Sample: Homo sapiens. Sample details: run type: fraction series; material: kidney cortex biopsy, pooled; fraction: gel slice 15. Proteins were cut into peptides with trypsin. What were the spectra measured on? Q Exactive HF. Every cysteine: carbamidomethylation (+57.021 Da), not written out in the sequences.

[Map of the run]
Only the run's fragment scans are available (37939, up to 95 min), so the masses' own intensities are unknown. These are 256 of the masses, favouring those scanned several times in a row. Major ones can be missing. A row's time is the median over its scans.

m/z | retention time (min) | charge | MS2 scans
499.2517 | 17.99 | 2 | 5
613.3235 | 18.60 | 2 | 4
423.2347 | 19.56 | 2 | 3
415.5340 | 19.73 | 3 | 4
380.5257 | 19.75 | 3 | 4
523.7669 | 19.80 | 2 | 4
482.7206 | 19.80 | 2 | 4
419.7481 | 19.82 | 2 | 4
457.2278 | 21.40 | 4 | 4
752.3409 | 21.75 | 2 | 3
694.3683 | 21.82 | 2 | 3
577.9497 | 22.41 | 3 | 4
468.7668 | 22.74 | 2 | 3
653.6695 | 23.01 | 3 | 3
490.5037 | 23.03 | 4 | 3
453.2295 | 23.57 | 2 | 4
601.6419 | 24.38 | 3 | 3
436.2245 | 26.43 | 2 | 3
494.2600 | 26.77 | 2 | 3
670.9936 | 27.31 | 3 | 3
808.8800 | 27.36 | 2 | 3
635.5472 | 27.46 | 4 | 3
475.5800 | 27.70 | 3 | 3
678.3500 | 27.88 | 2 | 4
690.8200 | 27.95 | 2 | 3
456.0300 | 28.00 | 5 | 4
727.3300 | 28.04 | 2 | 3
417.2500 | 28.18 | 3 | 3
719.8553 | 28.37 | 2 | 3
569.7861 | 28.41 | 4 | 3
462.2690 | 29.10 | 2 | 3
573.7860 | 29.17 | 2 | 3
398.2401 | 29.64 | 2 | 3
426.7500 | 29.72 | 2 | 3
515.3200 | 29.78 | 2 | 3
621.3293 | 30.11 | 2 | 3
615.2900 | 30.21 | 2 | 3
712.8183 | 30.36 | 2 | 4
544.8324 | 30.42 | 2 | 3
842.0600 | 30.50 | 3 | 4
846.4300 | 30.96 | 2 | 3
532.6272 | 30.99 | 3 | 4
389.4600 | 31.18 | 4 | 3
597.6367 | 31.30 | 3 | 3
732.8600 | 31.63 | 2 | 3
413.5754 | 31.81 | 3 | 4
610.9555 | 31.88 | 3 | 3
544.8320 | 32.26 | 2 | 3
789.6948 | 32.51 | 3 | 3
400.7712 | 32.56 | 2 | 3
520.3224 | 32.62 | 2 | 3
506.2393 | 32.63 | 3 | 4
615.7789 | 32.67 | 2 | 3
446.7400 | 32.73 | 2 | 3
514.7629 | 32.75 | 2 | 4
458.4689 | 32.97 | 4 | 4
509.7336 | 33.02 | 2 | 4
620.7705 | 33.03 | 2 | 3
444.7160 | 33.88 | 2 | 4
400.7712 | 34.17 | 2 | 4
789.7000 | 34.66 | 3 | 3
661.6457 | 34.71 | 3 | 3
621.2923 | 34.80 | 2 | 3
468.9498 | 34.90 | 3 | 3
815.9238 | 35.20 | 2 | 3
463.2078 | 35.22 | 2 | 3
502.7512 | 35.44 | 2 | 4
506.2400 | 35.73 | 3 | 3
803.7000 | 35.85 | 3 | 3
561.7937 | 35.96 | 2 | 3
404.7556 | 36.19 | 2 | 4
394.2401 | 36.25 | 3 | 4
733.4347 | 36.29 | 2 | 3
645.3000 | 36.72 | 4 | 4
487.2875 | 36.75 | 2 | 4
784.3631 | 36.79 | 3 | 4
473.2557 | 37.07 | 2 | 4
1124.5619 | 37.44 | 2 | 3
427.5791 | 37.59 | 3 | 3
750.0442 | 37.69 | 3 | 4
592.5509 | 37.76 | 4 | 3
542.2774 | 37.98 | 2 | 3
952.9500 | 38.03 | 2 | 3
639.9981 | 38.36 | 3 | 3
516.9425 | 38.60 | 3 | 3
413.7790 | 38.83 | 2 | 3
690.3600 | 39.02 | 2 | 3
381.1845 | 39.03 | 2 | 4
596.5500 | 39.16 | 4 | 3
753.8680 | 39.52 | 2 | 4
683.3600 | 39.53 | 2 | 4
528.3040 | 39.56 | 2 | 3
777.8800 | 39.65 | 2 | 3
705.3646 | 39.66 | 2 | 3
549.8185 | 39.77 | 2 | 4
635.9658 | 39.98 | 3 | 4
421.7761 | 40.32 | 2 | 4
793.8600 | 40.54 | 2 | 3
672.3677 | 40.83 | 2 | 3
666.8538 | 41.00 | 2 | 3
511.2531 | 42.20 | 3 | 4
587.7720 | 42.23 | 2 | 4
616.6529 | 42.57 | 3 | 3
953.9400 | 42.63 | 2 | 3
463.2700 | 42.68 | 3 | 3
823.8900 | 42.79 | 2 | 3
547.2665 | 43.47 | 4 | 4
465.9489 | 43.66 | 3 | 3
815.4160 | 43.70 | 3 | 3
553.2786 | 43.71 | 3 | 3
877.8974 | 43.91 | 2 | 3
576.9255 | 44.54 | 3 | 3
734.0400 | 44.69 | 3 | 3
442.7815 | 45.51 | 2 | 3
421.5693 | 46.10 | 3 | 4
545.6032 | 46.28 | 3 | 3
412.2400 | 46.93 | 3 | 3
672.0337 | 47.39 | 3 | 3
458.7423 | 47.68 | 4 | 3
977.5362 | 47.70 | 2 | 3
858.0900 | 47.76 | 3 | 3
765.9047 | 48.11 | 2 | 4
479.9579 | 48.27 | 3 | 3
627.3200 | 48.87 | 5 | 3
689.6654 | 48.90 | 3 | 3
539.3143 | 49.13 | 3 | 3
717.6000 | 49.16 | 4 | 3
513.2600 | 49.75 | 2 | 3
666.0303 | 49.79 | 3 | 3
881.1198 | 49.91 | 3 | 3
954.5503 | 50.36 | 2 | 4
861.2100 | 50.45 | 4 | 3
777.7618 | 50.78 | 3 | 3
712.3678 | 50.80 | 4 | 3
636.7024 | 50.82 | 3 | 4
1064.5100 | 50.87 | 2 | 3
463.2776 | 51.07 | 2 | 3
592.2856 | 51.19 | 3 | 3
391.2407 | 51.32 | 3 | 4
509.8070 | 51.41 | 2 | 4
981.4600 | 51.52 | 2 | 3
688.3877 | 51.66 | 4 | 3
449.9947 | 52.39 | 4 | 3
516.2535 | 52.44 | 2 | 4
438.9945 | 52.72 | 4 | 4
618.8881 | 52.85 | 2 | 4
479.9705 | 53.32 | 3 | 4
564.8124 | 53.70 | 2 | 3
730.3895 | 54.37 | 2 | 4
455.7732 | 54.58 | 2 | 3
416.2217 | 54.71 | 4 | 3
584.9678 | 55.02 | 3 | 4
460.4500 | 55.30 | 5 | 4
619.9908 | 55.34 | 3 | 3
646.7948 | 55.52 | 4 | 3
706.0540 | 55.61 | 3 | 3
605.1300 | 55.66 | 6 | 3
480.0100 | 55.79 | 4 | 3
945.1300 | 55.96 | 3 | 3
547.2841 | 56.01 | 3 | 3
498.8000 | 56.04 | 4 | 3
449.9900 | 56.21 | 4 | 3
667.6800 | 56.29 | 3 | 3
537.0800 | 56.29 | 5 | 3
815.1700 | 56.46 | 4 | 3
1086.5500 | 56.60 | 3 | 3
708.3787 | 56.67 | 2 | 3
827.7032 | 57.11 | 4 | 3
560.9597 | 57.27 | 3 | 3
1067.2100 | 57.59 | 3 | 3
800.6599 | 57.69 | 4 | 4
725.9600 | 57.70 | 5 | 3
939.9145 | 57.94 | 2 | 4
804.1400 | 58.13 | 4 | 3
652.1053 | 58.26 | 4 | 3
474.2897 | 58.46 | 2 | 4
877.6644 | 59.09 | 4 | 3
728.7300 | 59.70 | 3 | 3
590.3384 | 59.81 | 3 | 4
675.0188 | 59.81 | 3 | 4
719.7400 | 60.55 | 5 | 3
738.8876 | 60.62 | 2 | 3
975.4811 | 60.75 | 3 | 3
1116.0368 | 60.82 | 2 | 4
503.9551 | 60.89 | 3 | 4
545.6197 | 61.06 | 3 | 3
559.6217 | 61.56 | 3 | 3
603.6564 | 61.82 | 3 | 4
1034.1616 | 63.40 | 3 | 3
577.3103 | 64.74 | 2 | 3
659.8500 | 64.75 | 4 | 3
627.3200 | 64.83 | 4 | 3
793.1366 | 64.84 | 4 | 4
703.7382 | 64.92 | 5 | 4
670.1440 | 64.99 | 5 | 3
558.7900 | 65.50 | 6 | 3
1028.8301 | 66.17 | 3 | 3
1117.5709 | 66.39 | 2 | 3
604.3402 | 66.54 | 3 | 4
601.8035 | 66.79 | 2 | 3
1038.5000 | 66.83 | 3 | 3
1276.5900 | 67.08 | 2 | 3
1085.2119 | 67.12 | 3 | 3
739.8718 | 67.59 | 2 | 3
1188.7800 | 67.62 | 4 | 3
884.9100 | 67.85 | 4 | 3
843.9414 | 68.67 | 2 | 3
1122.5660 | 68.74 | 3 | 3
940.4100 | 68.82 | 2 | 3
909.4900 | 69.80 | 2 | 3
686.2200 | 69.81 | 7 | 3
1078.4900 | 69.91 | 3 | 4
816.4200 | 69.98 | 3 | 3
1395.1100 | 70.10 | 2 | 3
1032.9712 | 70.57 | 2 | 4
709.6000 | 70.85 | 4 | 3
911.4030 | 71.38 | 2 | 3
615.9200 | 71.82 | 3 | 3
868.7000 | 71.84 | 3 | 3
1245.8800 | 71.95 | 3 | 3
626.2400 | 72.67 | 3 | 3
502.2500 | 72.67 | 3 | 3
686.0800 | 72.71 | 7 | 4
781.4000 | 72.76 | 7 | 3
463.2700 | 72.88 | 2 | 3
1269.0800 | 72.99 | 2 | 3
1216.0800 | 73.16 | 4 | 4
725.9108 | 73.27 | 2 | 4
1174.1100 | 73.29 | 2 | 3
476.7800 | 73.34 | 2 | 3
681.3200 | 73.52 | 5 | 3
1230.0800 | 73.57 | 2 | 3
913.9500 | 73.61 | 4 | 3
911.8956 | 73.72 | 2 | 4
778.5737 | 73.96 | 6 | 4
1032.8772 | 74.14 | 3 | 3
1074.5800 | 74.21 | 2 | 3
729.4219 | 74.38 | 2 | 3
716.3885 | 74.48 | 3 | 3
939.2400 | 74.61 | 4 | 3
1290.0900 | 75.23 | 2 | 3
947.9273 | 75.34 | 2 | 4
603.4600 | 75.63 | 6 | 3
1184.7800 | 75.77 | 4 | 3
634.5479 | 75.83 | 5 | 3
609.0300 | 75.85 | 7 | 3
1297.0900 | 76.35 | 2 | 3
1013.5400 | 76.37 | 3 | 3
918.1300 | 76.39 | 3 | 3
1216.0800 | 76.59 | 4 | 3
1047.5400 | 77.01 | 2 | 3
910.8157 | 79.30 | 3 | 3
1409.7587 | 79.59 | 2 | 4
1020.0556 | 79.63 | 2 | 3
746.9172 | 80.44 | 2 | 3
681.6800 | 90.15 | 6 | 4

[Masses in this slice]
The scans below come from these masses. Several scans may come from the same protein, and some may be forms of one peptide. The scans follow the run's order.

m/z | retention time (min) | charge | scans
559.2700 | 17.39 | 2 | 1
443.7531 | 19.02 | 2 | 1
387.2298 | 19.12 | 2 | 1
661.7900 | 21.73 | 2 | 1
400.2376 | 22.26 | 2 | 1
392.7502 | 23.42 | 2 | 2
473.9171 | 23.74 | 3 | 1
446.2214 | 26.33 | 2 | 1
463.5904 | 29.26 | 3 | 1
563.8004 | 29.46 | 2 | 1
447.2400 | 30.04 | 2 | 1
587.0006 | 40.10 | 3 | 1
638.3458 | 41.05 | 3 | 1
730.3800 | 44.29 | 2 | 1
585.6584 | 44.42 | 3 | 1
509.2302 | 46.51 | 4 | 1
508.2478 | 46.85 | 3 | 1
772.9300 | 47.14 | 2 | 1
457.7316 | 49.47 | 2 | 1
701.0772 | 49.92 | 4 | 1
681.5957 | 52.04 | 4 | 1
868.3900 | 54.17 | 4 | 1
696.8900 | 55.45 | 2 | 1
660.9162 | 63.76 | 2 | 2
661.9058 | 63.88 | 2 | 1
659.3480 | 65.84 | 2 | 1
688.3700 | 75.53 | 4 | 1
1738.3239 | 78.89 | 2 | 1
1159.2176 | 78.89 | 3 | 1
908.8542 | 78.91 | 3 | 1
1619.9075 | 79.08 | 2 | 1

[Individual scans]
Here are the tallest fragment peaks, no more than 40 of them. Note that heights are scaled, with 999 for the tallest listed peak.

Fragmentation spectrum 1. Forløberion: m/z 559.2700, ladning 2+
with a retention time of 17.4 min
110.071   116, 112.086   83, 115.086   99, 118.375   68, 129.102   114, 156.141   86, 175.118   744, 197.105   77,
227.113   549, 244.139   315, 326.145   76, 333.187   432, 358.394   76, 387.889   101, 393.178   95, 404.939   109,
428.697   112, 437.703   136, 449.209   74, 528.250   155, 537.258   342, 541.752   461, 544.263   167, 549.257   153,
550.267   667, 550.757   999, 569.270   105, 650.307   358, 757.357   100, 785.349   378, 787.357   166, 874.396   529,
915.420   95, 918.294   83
Ions assigned: 110.071 = Imm-H, 112.086 = Imm-R-NH3, 175.118 = y1, 227.113 = b2-NH3, 244.139 = b2, 326.145 = SHT internal, 333.187 = y3, 393.178 = b7^2, 428.697 = y8-H2O^2, 437.703 = y8^2, 549.257 = y5, 550.267 = precursor-H2O^2, 550.757 = precursor-NH3^2, 569.270 = b5, 650.307 = y6, 757.357 = a7, 785.349 = b7, 787.357 = y7, 874.396 = y8
Interpretation: SRSHTSEGTR
Assignment confidence: 0.99
Protein: Protein NDRG1 (NDRG1, Q92597)

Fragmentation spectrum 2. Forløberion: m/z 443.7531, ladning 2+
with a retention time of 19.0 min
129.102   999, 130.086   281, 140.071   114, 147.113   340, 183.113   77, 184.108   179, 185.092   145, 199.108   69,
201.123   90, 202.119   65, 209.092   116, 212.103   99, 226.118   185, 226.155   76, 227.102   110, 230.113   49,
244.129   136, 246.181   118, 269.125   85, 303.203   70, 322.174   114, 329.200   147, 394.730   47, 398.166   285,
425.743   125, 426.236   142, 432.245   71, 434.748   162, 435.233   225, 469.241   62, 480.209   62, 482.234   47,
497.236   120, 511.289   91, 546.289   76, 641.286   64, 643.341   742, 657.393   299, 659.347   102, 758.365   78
Ions assigned: 129.102 = y1-H2O, 130.086 = y1-NH3, 147.113 = y1, 202.119 = a2, 212.103 = b2-H2O, 230.113 = b2, 246.181 = y2, 303.203 = y3, 329.200 = y6^2, 432.245 = y4, 434.748 = precursor-H2O^2, 511.289 = PKEGV internal, 657.393 = y6
Interpretation: QTPKEGVK
Assignment confidence: 0.99
Protein: Succinate--CoA ligase [GDP-forming] subunit beta, mitochondrial (SUCLG2, Q96I99)

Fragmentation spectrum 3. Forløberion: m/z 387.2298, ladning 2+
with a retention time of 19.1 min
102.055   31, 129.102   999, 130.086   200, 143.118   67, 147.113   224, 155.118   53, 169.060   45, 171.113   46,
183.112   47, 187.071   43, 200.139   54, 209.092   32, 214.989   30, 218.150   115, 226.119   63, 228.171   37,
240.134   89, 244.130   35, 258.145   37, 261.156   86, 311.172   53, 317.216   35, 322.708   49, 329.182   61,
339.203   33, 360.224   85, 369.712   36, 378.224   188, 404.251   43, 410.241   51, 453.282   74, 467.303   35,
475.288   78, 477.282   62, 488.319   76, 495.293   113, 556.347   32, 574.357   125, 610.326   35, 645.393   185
Ions assigned: 102.055 = a1, 129.102 = y1-H2O, 130.086 = y1-NH3, 147.113 = y1, 169.060 = b2-H2O, 187.071 = b2, 244.130 = y2-NH3, 258.145 = a3, 261.156 = y2, 322.708 = y6^2, 360.224 = y3, 378.224 = precursor-H2O^2, 488.319 = y4, 495.293 = b5-H2O, 610.326 = b6-NH3
Interpretation: EGVKVNK
Assignment confidence: 0.99
Protein: Succinate--CoA ligase [GDP-forming] subunit beta, mitochondrial (SUCLG2, Q96I99)

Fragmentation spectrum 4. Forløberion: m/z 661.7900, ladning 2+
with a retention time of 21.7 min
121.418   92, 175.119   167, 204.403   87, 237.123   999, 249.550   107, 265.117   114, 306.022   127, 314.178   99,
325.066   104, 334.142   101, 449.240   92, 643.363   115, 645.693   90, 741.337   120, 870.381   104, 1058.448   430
Ions assigned: 175.119 = y1, 237.123 = a2, 265.117 = b2, 334.142 = b3-H2O, 449.240 = y3, 741.337 = y5, 870.381 = y6, 1058.448 = y8
Interpretation: TYSTEEYHHR
Assignment confidence: 0.99
Protein: Pro-cathepsin H (CTSH, P09668)

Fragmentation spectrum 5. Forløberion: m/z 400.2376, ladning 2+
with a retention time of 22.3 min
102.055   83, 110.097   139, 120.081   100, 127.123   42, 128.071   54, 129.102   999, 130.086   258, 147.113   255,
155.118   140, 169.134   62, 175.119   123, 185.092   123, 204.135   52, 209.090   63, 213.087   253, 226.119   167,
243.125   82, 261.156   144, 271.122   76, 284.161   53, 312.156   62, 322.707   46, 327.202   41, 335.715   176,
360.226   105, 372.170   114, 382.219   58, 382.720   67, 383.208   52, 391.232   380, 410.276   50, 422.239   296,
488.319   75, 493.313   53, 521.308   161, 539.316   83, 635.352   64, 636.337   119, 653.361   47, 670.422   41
Compared with scan 3, the neutral mass is about 26.02 Da heavier. Recurring here: scan 3's y1, y2, y3, y4 and y6^2. Moved by the same mass: that scan's b2 to 213.087.
Ions assigned: 102.055 = Imm-E, 128.071 = a1, 129.102 = y1-H2O, 130.086 = y1-NH3, 147.113 = y1, 185.092 = a2, 213.087 = b2, 261.156 = y2, 284.161 = a3, 312.156 = b3, 322.707 = y6^2, 360.226 = y3, 391.232 = precursor-H2O^2, 422.239 = b4-H2O, 488.319 = y4, 521.308 = b5-H2O, 539.316 = b5, 635.352 = b6-H2O, 636.337 = b6-NH3, 653.361 = b6
Interpretation: [Delta:H(2)C(2)]-EGVKVNK
Assignment confidence: 0.60
Protein: Succinate--CoA ligase [GDP-forming] subunit beta, mitochondrial (SUCLG2, Q96I99), if the peptide is right

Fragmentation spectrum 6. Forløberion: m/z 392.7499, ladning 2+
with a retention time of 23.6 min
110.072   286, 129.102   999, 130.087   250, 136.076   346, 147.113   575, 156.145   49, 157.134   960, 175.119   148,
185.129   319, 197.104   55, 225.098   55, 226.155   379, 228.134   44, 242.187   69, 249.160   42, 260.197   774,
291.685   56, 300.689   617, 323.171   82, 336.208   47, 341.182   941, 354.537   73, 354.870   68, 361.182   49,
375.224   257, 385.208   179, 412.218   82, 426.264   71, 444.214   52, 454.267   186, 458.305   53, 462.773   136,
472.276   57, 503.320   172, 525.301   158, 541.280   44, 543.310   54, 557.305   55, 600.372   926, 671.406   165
Ions assigned: 129.102 = y1-H2O, 130.087 = y1-NH3, 147.113 = y1, 157.134 = a2, 185.129 = b2, 226.155 = PK internal, 242.187 = y2-H2O, 260.197 = y2, 291.685 = y5-H2O^2, 300.689 = y5^2, 336.208 = y6^2, 341.182 = PKD internal, 375.224 = y3, 412.218 = APKD internal, 454.267 = PKDI internal, 503.320 = y4, 525.301 = b5, 600.372 = y5, 671.406 = y6
Interpretation: LAPKDIK
Assignment confidence: 0.99
Protein: Beta-centractin (ACTR1B, P42025)

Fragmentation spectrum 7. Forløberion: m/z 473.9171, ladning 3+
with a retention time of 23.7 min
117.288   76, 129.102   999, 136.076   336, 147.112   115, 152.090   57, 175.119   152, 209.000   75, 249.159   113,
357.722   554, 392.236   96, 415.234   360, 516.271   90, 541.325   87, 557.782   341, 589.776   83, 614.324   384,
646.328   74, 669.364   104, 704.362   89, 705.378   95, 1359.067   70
Ions assigned: 152.090 = y2^2, 175.119 = y1, 357.722 = y6^2, 415.234 = y7^2, 516.271 = y9^2, 541.325 = y4-NH3, 557.782 = y10-CH4SO^2, 589.776 = y10^2, 614.324 = y11-CH4SO^2, 646.328 = y11^2
Interpretation: KLM[Oxidation]SDN[Deamidated]GVRVQR
Assignment confidence: 0.99
Protein: Succinate--CoA ligase [GDP-forming] subunit beta, mitochondrial (SUCLG2, Q96I99)

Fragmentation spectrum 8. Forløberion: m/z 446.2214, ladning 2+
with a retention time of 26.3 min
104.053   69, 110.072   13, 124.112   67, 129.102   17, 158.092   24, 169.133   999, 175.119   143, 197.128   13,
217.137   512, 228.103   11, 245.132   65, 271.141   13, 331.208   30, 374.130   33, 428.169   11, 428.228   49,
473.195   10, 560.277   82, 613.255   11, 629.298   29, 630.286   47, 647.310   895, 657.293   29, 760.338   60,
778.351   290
Ions assigned: 104.053 = Imm-M, 158.092 = y1-NH3, 175.119 = y1, 217.137 = a2, 245.132 = b2, 271.141 = NGV internal, 331.208 = y3, 374.130 = SDNG internal, 428.228 = y4-NH3, 560.277 = y5, 629.298 = y6-H2O, 630.286 = y6-NH3, 647.310 = y6, 760.338 = y7-H2O, 778.351 = y7
Interpretation: LMSDNGVR
Assignment confidence: 0.99
Protein: Succinate--CoA ligase [GDP-forming] subunit beta, mitochondrial (SUCLG2, Q96I99)

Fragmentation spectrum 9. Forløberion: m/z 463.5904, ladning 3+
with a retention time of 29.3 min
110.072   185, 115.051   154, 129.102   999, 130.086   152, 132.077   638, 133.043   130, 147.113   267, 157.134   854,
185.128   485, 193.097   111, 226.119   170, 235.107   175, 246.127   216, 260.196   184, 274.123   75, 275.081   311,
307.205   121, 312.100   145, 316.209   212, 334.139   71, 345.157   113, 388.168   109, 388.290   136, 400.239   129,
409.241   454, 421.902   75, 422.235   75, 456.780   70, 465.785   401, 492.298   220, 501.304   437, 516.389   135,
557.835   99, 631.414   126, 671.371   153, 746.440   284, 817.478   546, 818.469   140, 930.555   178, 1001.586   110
Ions assigned: 129.102 = y1-H2O, 130.086 = y1-NH3, 133.043 = Imm-C(cam), 147.113 = y1, 157.134 = LA-CO internal, 185.128 = LA internal, 246.127 = CL-CO internal, 260.196 = y2, 274.123 = CL internal, 275.081 = b2, 307.205 = y5-H2O^2, 316.209 = y5^2, 345.157 = CLA internal, 388.168 = b3, 388.290 = y3, 400.239 = y7-H2O^2, 409.241 = y7^2, 456.780 = y8-H2O^2, 465.785 = y8^2, 492.298 = y9-H2O^2, 501.304 = y9^2, 516.389 = y4, 557.835 = y10^2, 631.414 = y5, 746.440 = y6, 817.478 = y7, 930.555 = y8, 1001.586 = y9
Interpretation: NCLALADDKKLK
Assignment confidence: 0.99
Protein: Core histone macro-H2A.1 (MACROH2A1, O75367)

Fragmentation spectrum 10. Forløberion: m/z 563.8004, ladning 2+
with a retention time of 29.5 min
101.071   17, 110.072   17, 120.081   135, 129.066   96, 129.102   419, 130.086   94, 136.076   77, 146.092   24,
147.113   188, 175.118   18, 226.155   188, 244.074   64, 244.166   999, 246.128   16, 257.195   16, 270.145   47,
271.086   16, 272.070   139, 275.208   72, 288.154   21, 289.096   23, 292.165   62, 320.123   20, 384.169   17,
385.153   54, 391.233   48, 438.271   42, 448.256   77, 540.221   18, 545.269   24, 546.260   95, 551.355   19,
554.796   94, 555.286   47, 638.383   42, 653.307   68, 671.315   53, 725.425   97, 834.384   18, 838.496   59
Ions assigned: 101.071 = a1, 129.102 = y1-H2O, 130.086 = y1-NH3, 136.076 = Imm-Y, 147.113 = y1, 257.195 = y2-H2O, 270.145 = LSS-H2O internal, 271.086 = b2-H2O, 272.070 = b2-NH3, 275.208 = y2, 288.154 = LSS internal, 289.096 = b2, 384.169 = b3-H2O, 385.153 = b3-NH3, 438.271 = y3, 551.355 = y4, 554.796 = precursor-H2O^2, 555.286 = precursor-NH3^2, 638.383 = y5, 671.315 = b6-H2O, 725.425 = y6, 834.384 = b7-H2O, 838.496 = y7
Interpretation: QCLSSLYKK
Assignment confidence: 0.99
Protein: COP9 signalosome complex subunit 3 (COPS3, Q9UNS2)

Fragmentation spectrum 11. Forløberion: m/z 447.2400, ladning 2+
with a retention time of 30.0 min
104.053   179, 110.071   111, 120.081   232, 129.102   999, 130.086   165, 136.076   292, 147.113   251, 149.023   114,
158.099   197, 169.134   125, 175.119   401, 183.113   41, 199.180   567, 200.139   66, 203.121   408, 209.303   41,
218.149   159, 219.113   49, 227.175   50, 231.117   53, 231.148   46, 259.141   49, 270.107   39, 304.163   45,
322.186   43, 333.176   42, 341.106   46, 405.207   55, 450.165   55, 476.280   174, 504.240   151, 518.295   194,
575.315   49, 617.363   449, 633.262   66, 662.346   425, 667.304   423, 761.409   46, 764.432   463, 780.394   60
Ions assigned: 129.102 = y1-H2O, 130.086 = y1-NH3, 136.076 = Imm-Y, 147.113 = y1, 199.180 = a2, 200.139 = y2-H2O, 218.149 = y2, 227.175 = b2, 333.176 = y3, 450.165 = YGND internal, 504.240 = y5, 667.304 = y6, 780.394 = y7
Interpretation: LLYGNDAK
Assignment confidence: 0.99
Protein: Large ribosomal subunit protein mL37 (MRPL37, Q9BZE1)

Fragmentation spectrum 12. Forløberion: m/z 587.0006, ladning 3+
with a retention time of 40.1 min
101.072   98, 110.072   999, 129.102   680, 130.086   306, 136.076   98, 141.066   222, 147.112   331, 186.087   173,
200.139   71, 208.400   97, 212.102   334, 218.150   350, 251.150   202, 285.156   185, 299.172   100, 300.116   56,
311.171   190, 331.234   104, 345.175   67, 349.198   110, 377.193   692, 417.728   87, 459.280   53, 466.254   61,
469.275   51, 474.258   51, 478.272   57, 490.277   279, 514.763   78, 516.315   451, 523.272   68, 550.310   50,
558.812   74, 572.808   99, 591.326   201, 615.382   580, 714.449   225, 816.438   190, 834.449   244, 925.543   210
Ions assigned: 101.072 = Imm-Q, 110.072 = Imm-H, 129.102 = y1-H2O, 130.086 = y1-NH3, 141.066 = b2, 147.112 = y1, 186.087 = GQ internal, 200.139 = y2-H2O, 212.102 = PN internal, 218.150 = y2, 251.150 = HL internal, 285.156 = VGQ internal, 299.172 = GQL internal, 311.171 = PNV internal, 331.234 = y3, 345.175 = TKD internal, 349.198 = a4, 377.193 = b4, 417.728 = b8^2, 466.254 = b9^2, 490.277 = b5, 514.763 = b10-NH3^2, 516.315 = y5, 523.272 = b10^2, 572.808 = b11^2, 591.326 = b6, 615.382 = y6, 714.449 = y7, 816.438 = b8-H2O, 834.449 = b8, 925.543 = y9
Interpretation: [Delta:H(2)C(2)]-GGVHLTKDPNVVGQLAK
Assignment confidence: 0.90
Protein: Succinate--CoA ligase [GDP-forming] subunit beta, mitochondrial (SUCLG2, Q96I99)

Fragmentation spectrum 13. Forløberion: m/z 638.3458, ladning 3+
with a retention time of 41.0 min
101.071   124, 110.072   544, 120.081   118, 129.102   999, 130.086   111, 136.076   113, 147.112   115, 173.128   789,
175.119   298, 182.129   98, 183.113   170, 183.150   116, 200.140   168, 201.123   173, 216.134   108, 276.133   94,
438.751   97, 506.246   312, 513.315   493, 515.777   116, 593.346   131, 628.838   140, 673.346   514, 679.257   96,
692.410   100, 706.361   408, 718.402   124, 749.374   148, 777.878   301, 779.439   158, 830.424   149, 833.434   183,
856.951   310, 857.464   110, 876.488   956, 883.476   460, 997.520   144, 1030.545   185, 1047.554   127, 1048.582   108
Ions assigned: 110.072 = Imm-H, 173.128 = a2, 175.119 = y1, 183.113 = b2-H2O, 201.123 = b2, 506.246 = PRHD internal, 513.315 = y5, 515.777 = b9^2, 673.346 = y6, 706.361 = b6, 749.374 = b13^2, 856.951 = y15^2, 883.476 = y8, 997.520 = y9, 1030.545 = b9
Interpretation: TVPRHDPLNPLCPGAIR
Assignment confidence: 0.99
Protein: Galactose-1-phosphate uridylyltransferase (GALT, P07902)

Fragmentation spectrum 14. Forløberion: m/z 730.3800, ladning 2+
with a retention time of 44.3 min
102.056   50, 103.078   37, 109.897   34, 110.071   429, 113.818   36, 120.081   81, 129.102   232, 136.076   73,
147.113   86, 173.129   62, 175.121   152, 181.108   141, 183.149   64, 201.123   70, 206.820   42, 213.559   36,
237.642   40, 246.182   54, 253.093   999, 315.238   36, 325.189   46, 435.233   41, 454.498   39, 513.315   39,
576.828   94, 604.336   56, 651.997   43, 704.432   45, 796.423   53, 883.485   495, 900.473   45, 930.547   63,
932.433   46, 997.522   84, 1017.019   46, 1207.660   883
Compared with scan 13, this peptide measures about 453.27 Da lighter. The peaks in common include that scan's y1, y5, y8 and y9. Moved by the same mass: that scan's b6 to 253.093 (b2 here).
Ions assigned: 110.071 = Imm-H, 175.121 = y1, 253.093 = b2, 325.189 = PLN internal, 513.315 = y5, 604.336 = y11^2, 883.485 = y8, 997.522 = y9, 1207.660 = y11
Interpretation: HDPLNPLCPGAIR
Assignment confidence: 0.90
Protein: Galactose-1-phosphate uridylyltransferase (GALT, P07902)

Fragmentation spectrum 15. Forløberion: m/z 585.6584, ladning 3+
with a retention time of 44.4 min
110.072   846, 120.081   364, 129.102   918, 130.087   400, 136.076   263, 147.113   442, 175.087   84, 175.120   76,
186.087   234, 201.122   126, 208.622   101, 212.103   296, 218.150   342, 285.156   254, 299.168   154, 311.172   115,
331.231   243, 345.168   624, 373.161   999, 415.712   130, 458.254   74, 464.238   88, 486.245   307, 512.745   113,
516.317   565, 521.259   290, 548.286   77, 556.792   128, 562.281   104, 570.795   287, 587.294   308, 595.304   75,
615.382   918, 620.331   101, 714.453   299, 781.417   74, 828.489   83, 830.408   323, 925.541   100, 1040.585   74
Ions assigned: none
Interpretation: unknown

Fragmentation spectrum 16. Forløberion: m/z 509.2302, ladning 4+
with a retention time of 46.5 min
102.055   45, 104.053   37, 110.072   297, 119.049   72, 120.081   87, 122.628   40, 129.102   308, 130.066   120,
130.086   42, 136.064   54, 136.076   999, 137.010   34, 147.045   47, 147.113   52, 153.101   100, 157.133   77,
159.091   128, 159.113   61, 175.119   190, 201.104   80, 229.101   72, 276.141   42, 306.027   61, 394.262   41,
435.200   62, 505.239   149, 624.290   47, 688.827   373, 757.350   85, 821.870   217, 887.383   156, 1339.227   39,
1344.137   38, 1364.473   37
Ions assigned: 102.055 = Imm-E, 104.053 = Imm-M, 110.072 = Imm-H, 136.076 = Imm-Y, 159.091 = Imm-W, 175.119 = y1, 201.104 = PM-CO internal, 229.101 = PM internal, 435.200 = y3, 505.239 = y12^3, 624.290 = y15^3, 688.827 = y11^2, 757.350 = y12^2, 821.870 = y13^2, 887.383 = y14^2
Interpretation: YPMEHGVVRDWNDMER
Assignment confidence: 0.90
Protein: Beta-centractin (ACTR1B, P42025)

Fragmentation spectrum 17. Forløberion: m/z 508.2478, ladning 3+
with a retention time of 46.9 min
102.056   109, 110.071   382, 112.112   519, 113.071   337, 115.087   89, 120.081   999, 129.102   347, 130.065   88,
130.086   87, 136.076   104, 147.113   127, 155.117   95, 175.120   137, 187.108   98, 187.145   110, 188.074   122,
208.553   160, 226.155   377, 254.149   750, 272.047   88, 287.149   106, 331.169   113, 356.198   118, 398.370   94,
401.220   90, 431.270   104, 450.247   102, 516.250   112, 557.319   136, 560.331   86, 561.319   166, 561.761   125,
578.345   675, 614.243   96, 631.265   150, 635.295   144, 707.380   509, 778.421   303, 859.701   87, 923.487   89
Ions assigned: 102.056 = Imm-E, 112.112 = a1, 120.081 = Imm-F, 129.102 = y1-H2O, 130.086 = y1-NH3, 147.113 = y1, 226.155 = a2, 254.149 = b2, 401.220 = b3, 431.270 = y3, 516.250 = b4, 560.331 = y4-H2O, 561.319 = y4-NH3, 561.761 = y9^2, 578.345 = y4, 614.243 = b5-NH3, 631.265 = b5, 635.295 = y10^2, 707.380 = y5, 778.421 = y6
Interpretation: [Delta:H(2)C(2)]-INFDDNAEFRQK
Assignment confidence: 0.90
Protein: Succinate--CoA ligase [GDP-forming] subunit beta, mitochondrial (SUCLG2, Q96I99)

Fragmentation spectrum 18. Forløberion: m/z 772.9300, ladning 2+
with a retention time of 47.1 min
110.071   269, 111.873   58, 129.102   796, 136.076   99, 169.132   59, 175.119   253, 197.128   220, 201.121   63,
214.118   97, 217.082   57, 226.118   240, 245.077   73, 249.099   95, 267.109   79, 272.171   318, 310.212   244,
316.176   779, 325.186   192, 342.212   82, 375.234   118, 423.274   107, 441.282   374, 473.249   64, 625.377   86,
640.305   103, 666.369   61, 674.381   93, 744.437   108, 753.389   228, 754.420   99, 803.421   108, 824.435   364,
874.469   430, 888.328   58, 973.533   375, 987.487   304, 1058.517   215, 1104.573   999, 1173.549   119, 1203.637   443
Ions assigned: 175.119 = y1, 201.121 = IS internal, 214.118 = b2, 325.186 = b3-NH3, 342.212 = b3, 375.234 = y3, 423.274 = b4-H2O, 441.282 = b4, 666.369 = y12^2, 674.381 = y6, 803.421 = y7, 874.469 = y8, 973.533 = y9, 1104.573 = y10, 1203.637 = y11
Interpretation: VNKVMVAEALDISR
Assignment confidence: 0.99
Protein: Succinate--CoA ligase [GDP-forming] subunit beta, mitochondrial (SUCLG2, Q96I99)

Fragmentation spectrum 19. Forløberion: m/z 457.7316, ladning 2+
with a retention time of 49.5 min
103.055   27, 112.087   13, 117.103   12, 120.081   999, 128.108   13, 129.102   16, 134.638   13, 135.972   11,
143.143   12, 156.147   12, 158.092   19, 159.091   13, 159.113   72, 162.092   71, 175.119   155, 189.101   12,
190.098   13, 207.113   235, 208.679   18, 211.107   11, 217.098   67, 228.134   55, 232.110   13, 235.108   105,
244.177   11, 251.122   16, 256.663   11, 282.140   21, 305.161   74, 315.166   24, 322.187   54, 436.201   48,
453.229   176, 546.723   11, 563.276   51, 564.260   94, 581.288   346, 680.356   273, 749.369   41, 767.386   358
Ions assigned: 112.087 = Imm-R-NH3, 120.081 = Imm-F, 158.092 = y1-NH3, 175.119 = y1, 207.113 = a2, 217.098 = b2-H2O, 228.134 = VQ internal, 235.108 = b2, 305.161 = y2-NH3, 315.166 = SVQ internal, 322.187 = y2, 436.201 = y3-NH3, 453.229 = y3, 563.276 = y4-H2O, 564.260 = y4-NH3, 581.288 = y4, 680.356 = y5, 749.369 = y6-H2O, 767.386 = y6
Interpretation: FSVQMFR
Assignment confidence: 0.99
Protein: Uromodulin (UMOD, P07911)

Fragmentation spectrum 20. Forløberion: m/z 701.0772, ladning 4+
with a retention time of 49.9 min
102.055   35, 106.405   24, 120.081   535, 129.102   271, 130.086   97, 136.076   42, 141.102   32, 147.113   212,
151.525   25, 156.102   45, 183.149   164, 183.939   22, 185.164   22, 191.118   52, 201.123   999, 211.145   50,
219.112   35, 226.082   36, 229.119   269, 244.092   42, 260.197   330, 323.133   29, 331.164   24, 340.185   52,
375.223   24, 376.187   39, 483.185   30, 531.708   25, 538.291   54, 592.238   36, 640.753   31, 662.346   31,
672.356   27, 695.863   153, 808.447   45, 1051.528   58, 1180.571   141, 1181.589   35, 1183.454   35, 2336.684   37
Ions assigned: 102.055 = Imm-E, 120.081 = Imm-F, 129.102 = y1-H2O, 130.086 = y1-NH3, 136.076 = Imm-Y, 147.113 = y1, 183.149 = PI-CO internal, 191.118 = FA-CO internal, 201.123 = a2, 211.145 = PI internal, 219.112 = FA internal, 226.082 = EN-H2O internal, 229.119 = b2, 244.092 = EN internal, 260.197 = y2, 331.164 = DKS internal, 340.185 = EPI internal, 375.223 = y3, 376.187 = b3, 538.291 = y4, 695.863 = y12^2, 808.447 = y7, 1051.528 = y9, 1180.571 = y10
Interpretation: DIFAM[Oxidation]DDKSENEPIENEAAKYDLK
Assignment confidence: 0.90
Protein: Succinate--CoA ligase [GDP-forming] subunit beta, mitochondrial (SUCLG2, Q96I99)

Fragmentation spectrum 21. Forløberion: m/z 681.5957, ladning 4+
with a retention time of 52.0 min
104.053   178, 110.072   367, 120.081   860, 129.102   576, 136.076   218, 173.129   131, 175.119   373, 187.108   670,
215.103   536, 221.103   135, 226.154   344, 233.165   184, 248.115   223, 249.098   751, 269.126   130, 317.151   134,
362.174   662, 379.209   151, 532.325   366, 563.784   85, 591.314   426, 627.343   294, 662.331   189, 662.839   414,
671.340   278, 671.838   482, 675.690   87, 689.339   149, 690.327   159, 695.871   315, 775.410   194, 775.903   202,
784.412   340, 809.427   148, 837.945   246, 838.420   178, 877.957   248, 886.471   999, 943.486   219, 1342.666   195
Ions assigned: 104.053 = Imm-M, 110.072 = Imm-H, 120.081 = Imm-F, 136.076 = Imm-Y, 175.119 = y1, 248.115 = b2-H2O, 249.098 = b2-NH3, 269.126 = NPG internal, 379.209 = b3, 591.314 = y15^3, 627.343 = y10^2, 689.339 = b6-H2O, 690.327 = b6-NH3, 695.871 = y11^2, 809.427 = y13^2, 837.945 = y14^2, 877.957 = y15-NH3^2, 886.471 = y15^2, 943.486 = y16^2
Interpretation: QHIVNDMNPGNLHLFINAYNSRR
Assignment confidence: 0.90
Protein: Protein NDRG1 (NDRG1, Q92597)

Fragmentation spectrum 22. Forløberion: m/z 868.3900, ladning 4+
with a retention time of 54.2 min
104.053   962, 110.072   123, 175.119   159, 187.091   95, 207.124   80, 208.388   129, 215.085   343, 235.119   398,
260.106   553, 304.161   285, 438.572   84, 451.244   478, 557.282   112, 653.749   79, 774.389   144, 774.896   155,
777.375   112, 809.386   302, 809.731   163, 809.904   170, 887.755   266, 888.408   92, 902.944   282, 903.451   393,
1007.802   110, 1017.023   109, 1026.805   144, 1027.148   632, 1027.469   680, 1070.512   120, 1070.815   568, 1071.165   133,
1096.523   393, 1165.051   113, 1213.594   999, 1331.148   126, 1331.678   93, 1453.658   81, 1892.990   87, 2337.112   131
Ions assigned: 104.053 = Imm-M, 110.072 = Imm-H, 175.119 = y1, 207.124 = PH-CO internal, 235.119 = PH internal, 260.106 = b3, 304.161 = y2, 451.244 = y7^2, 557.282 = y9^2, 774.389 = y13^2, 774.896 = y13^2+i, 809.386 = y20^3, 809.904 = y14^2, 902.944 = y15^2, 903.451 = y15^2+i, 1007.802 = y25^3, 1026.805 = y26^3, 1027.148 = y26^3+i, 1096.523 = y18^2, 1165.051 = y19^2, 1213.594 = y20^2
Interpretation: GAMMGCSNPHPHCQVWASSFLPDIAQREER via the M+2 peak
Assignment confidence: 0.55
Not ruled out: GAMMGCSN[Deamidated]PHPHCQVWASSFLPDIAQREER via the M+1 peak, 0.35
Protein: Galactose-1-phosphate uridylyltransferase (GALT, P07902)

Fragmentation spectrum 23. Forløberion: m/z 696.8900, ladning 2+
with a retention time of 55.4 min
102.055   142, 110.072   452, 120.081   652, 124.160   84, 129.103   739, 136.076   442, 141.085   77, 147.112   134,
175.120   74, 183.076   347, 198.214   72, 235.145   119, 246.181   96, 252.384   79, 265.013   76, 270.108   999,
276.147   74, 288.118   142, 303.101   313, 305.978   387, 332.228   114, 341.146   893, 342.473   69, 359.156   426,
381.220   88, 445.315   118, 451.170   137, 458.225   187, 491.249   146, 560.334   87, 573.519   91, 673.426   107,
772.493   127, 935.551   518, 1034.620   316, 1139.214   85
Ions assigned: 102.055 = a1, 129.103 = y1-H2O, 136.076 = Imm-Y, 147.112 = y1, 183.076 = b2-H2O, 270.108 = b3-H2O, 288.118 = b3, 332.228 = y3, 341.146 = b4-H2O, 359.156 = b4, 445.315 = y4, 458.225 = b5, 491.249 = YVLD internal, 560.334 = y5, 673.426 = y6, 772.493 = y7, 935.551 = y8, 1034.620 = y9
Interpretation: [Acetyl]-SASAVYVLDLKGK
Assignment confidence: 0.99
Protein: AP-1 complex subunit mu-1 (AP1M1, Q9BXS5)

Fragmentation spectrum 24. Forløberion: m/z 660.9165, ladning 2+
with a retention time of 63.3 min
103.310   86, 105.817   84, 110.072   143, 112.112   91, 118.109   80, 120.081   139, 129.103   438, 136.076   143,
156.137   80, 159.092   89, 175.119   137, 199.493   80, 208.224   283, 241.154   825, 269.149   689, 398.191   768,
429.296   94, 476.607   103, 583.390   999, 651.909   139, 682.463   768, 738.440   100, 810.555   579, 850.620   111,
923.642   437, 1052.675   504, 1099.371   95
Ions assigned: 175.119 = y1, 241.154 = a2, 269.149 = b2, 398.191 = b3, 583.390 = y5, 651.909 = precursor-H2O^2, 682.463 = y6, 738.440 = b6, 810.555 = y7, 923.642 = y8, 1052.675 = y9
Interpretation: [Delta:H(2)C(2)]-ELELKVPLVVR
Assignment confidence: 0.85
Protein: Succinate--CoA ligase [GDP-forming] subunit beta, mitochondrial (SUCLG2, Q96I99)

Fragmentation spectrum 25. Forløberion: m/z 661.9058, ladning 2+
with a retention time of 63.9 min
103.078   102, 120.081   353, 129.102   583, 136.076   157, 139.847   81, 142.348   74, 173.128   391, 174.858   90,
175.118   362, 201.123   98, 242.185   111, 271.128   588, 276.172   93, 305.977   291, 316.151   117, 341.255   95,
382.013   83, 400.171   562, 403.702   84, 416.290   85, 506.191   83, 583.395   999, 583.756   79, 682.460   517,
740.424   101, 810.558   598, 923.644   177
Relative to scan 24, this peptide measures about 1.98 Da heavier. Shared peaks include that scan's y1, y5, y6, y7 and y8. Shifted by that mass: that scan's b2 to 271.128, b3 to 400.171, b6 to 740.424.
Ions assigned: 175.118 = y1, 242.185 = LK internal, 271.128 = b2, 341.255 = LKV internal, 400.171 = b3, 583.395 = y5, 682.460 = y6, 740.424 = b6, 810.558 = y7, 923.644 = y8
Interpretation: [Formyl]-ELELKVPLVVR
Assignment confidence: 0.85
Protein: Succinate--CoA ligase [GDP-forming] subunit beta, mitochondrial (SUCLG2, Q96I99)

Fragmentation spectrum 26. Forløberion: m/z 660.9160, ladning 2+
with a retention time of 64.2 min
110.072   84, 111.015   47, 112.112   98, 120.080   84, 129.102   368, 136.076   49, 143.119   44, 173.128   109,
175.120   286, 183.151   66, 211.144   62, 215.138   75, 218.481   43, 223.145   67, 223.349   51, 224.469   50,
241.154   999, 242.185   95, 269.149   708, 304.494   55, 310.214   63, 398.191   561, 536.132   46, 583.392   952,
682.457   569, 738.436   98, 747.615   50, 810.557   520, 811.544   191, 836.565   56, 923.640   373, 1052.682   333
The same precursor as scan 24. The peaks in common include scan 24's b3, b6, y1, y5, y6, y7, y8 and y9.
Ions assigned: 175.120 = y1, 183.151 = PL-CO internal, 211.144 = PL internal, 241.154 = a2, 242.185 = LK internal, 269.149 = b2, 310.214 = VPL internal, 398.191 = b3, 583.392 = y5, 682.457 = y6, 738.436 = b6, 810.557 = y7, 923.640 = y8, 1052.682 = y9
Interpretation: [Delta:H(2)C(2)]-ELELKVPLVVR
Assignment confidence: 0.85
Protein: Succinate--CoA ligase [GDP-forming] subunit beta, mitochondrial (SUCLG2, Q96I99)

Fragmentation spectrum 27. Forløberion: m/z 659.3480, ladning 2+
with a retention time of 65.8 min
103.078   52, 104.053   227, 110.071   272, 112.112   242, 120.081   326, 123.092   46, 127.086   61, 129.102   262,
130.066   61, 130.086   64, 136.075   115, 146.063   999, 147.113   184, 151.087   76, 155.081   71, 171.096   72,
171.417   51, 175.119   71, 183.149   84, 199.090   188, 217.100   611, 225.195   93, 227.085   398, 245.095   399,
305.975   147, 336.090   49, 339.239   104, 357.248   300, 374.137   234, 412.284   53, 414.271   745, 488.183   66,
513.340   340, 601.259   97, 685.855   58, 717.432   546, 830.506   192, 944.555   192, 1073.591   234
Ions assigned: 104.053 = Imm-M, 120.081 = Imm-F, 127.086 = GP-CO internal, 129.102 = y1-H2O, 130.086 = y1-NH3, 146.063 = a1, 147.113 = y1, 155.081 = GP internal, 217.100 = a2, 227.085 = b2-H2O, 245.095 = b2, 339.239 = y3-H2O, 357.248 = y3, 374.137 = b3, 414.271 = y4, 488.183 = b4, 513.340 = y5, 601.259 = b5, 717.432 = y7, 830.506 = y8, 944.555 = y9, 1073.591 = y10
Interpretation: [Delta:H(2)C(2)]-M[Oxidation]AENLGFVGPLK
Assignment confidence: 0.80
Protein: Succinate--CoA ligase [GDP-forming] subunit beta, mitochondrial (SUCLG2, Q96I99), if the peptide is right

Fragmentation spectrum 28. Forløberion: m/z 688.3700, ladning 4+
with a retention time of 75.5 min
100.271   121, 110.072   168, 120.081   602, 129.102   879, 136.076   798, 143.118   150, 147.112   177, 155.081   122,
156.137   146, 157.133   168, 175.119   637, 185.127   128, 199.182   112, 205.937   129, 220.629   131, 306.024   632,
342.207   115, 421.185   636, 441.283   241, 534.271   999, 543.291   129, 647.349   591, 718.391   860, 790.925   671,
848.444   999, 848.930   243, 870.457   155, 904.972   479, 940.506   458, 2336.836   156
Against scan 18, this peptide measures about 1205.61 Da heavier. Shared peaks include that scan's b3, b4 and y1.
Ions assigned: 136.076 = Imm-Y, 157.133 = AL-CO internal, 175.119 = y1, 185.127 = AL internal, 342.207 = b3, 421.185 = y3, 441.283 = b4, 534.271 = y4, 647.349 = y5, 718.391 = y6, 790.925 = y13^2, 848.444 = y14^2, 870.457 = b16-NH3^2, 904.972 = y15^2, 940.506 = y16^2
Interpretation: VNKVMVAEALDISRETYLAILMDR
Assignment confidence: 0.90
Protein: Succinate--CoA ligase [GDP-forming] subunit beta, mitochondrial (SUCLG2, Q96I99)

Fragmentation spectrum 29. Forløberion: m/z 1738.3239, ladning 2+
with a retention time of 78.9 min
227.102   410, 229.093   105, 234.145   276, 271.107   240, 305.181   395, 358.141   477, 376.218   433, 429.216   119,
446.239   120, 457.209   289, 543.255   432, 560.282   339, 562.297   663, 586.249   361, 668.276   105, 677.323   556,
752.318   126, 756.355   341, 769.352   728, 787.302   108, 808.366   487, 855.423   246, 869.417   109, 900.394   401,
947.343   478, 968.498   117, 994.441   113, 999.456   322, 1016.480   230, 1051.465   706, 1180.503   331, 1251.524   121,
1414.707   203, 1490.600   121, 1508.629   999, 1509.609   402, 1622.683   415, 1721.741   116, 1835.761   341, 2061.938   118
Ions assigned: 227.102 = PE internal, 229.093 = NN internal, 234.145 = y2, 305.181 = y3, 358.141 = PEM internal, 376.218 = y4, 429.216 = b4-NH3, 446.239 = b4, 457.209 = PEMV internal, 543.255 = b5-NH3, 560.282 = b5, 562.297 = y5, 586.249 = PEMVE internal, 677.323 = y6, 769.352 = b7-NH3, 808.366 = y7, 900.394 = b8-NH3, 994.441 = y8, 999.456 = b9-NH3, 1016.480 = b9, 1051.465 = y9, 1180.503 = y10, 1414.707 = b13, 1490.600 = y13-H2O, 1508.629 = y13, 1622.683 = y14, 1721.741 = y15, 1835.761 = y16, 2061.938 = y18
Interpretation: FALNNPEMVEGLVLINVNPCAEGWMDWAASK
Assignment confidence: 0.99
Protein: Protein NDRG1 (NDRG1, Q92597)

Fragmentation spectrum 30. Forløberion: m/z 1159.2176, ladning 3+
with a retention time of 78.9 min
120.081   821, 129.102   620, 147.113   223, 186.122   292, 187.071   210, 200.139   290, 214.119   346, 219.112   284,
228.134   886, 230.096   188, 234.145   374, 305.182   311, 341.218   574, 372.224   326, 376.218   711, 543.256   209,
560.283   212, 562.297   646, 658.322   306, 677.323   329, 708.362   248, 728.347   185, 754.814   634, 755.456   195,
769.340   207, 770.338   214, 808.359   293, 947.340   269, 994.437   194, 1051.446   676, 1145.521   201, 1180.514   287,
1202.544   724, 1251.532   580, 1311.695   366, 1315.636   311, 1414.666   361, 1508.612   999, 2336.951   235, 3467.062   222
The same neutral mass as scan 29, at another charge and at about the same time. Recurring here: scan 29's y4, y5, y6, y7, y8, y9, y10 and y13.
Ions assigned: 120.081 = Imm-F, 129.102 = y1-H2O, 147.113 = y1, 186.122 = NV-CO internal, 187.071 = EG internal, 200.139 = LN-CO internal, 214.119 = NV internal, 219.112 = b2, 228.134 = LN internal, 234.145 = y2, 305.182 = y3, 341.218 = LIN internal, 376.218 = y4, 543.256 = b5-NH3, 560.283 = b5, 562.297 = y5, 677.323 = y6, 754.814 = y13^2, 769.340 = b7-NH3, 808.359 = y7, 994.437 = y8, 1051.446 = y9, 1145.521 = b10, 1180.514 = y10, 1202.544 = b11, 1251.532 = y11, 1315.636 = b12, 1508.612 = y13
Interpretation: FALNNPEMVEGLVLINVNPCAEGWMDWAASK
Assignment confidence: 0.99
Protein: Protein NDRG1 (NDRG1, Q92597)

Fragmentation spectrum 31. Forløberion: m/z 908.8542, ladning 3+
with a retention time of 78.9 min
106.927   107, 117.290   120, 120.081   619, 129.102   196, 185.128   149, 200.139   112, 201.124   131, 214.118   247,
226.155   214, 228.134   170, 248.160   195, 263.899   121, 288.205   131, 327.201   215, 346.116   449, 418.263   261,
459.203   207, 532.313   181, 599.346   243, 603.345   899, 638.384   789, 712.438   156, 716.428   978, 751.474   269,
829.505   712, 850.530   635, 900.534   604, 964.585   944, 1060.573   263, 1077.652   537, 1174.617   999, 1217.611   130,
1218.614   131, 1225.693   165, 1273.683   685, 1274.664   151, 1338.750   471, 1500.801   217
Ions assigned: 120.081 = Imm-F, 129.102 = y1-H2O, 185.128 = AI internal, 200.139 = NI-CO internal, 201.124 = y4-NH3^2, 214.118 = VN internal, 226.155 = b2, 228.134 = NI internal, 248.160 = y2, 327.201 = LVN internal, 346.116 = NCA internal, 418.263 = y4, 532.313 = y5, 603.345 = y6, 638.384 = b6, 716.428 = y7, 751.474 = b7, 829.505 = y8, 850.530 = b8, 900.534 = y9, 964.585 = b9, 1060.573 = y10, 1077.652 = b10, 1174.617 = y11, 1273.683 = y12, 1338.750 = b13, 1500.801 = y15
Interpretation: PKVEAILVNIFGGIVNCAIIANGITK
Assignment confidence: 0.99
Protein: Succinate--CoA ligase [GDP-forming] subunit beta, mitochondrial (SUCLG2, Q96I99)

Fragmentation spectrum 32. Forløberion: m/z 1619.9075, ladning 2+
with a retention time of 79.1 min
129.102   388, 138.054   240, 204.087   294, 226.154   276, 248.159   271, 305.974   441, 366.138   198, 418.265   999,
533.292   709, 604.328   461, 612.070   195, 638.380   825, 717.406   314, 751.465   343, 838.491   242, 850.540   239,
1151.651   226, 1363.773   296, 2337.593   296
Ions assigned: 129.102 = y1-H2O, 226.154 = PK internal, 248.159 = y2, 418.265 = y4, 533.292 = y5, 604.328 = y6, 638.380 = PKVEAI internal, 717.406 = y7, 838.491 = b8, 1151.651 = b11
Interpretation: LLTADPKVEAILVNIFGGIVNCAIIAN[Deamidated]GITK
Assignment confidence: 0.60
Protein: Succinate--CoA ligase [GDP-forming] subunit beta, mitochondrial (SUCLG2, Q96I99), if the peptide is right

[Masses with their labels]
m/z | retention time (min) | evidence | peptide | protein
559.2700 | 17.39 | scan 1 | SRSHTSEGTR | NDRG1
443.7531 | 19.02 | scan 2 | QTPKEGVK | SUCLG2
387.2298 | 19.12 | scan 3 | EGVKVNK | SUCLG2
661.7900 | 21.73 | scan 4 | TYSTEEYHHR | CTSH
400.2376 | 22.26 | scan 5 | [Delta:H(2)C(2)]-EGVKVNK (uncertain) | SUCLG2, if the peptide is right
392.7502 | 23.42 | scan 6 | LAPKDIK | ACTR1B
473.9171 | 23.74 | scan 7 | KLM[Oxidation]SDN[Deamidated]GVRVQR | SUCLG2
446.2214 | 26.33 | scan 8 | LMSDNGVR | SUCLG2
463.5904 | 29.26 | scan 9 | NCLALADDKKLK | MACROH2A1
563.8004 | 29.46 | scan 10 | QCLSSLYKK | COPS3
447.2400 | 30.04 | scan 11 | LLYGNDAK | MRPL37
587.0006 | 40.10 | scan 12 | [Delta:H(2)C(2)]-GGVHLTKDPNVVGQLAK | SUCLG2
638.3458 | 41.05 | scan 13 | TVPRHDPLNPLCPGAIR | GALT
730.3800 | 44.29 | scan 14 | HDPLNPLCPGAIR | GALT
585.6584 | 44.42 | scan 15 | not assigned | -
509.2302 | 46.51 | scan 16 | YPMEHGVVRDWNDMER | ACTR1B
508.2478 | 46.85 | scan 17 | [Delta:H(2)C(2)]-INFDDNAEFRQK | SUCLG2
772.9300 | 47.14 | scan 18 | VNKVMVAEALDISR | SUCLG2
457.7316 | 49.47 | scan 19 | FSVQMFR | UMOD
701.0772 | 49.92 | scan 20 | DIFAM[Oxidation]DDKSENEPIENEAAKYDLK | SUCLG2
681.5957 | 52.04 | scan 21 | QHIVNDMNPGNLHLFINAYNSRR | NDRG1
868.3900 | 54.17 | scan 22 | GAMMGCSNPHPHCQVWASSFLPDIAQREER via the M+2 peak (uncertain) | GALT
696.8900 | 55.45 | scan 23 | [Acetyl]-SASAVYVLDLKGK | AP1M1
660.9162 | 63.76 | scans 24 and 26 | [Delta:H(2)C(2)]-ELELKVPLVVR | SUCLG2
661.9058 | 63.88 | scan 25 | [Formyl]-ELELKVPLVVR | SUCLG2
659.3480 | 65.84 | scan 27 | [Delta:H(2)C(2)]-M[Oxidation]AENLGFVGPLK (uncertain) | SUCLG2, if the peptide is right
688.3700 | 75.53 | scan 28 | VNKVMVAEALDISRETYLAILMDR | SUCLG2
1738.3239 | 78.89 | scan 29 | FALNNPEMVEGLVLINVNPCAEGWMDWAASK | NDRG1
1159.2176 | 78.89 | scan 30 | FALNNPEMVEGLVLINVNPCAEGWMDWAASK | NDRG1
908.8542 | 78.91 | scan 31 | PKVEAILVNIFGGIVNCAIIANGITK | SUCLG2
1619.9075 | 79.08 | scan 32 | LLTADPKVEAILVNIFGGIVNCAIIAN[Deamidated]GITK (uncertain) | SUCLG2, if the peptide is right

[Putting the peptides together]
- Scans 1, 21, 29 and 30: 3 peptides of Protein NDRG1 (NDRG1, Q92597). These scans cover residues 149-179, 213-235 and 342-351 of its 394 residues.
- Scans 2, 3, 7, 8, 12, 17, 18, 20, 24, 25, 26, 28 and 31: 11 peptides of Succinate--CoA ligase [GDP-forming] subunit beta, mitochondrial (SUCLG2, Q96I99). These scans cover residues 47-58, 102-118, 129-160, 260-295, 353-378 and 382-392 of its 432 residues. Scans 5, 27 and 32 may belong here too.
- Scans 6 and 16: 2 peptides of Beta-centractin (ACTR1B, P42025). These scans cover residues 73-88 and 321-327 of its 376 residues.
- Scans 13, 14 and 22: 3 peptides of Galactose-1-phosphate uridylyltransferase (GALT, P07902). These scans cover residues 64-80 and 175-204 of its 379 residues.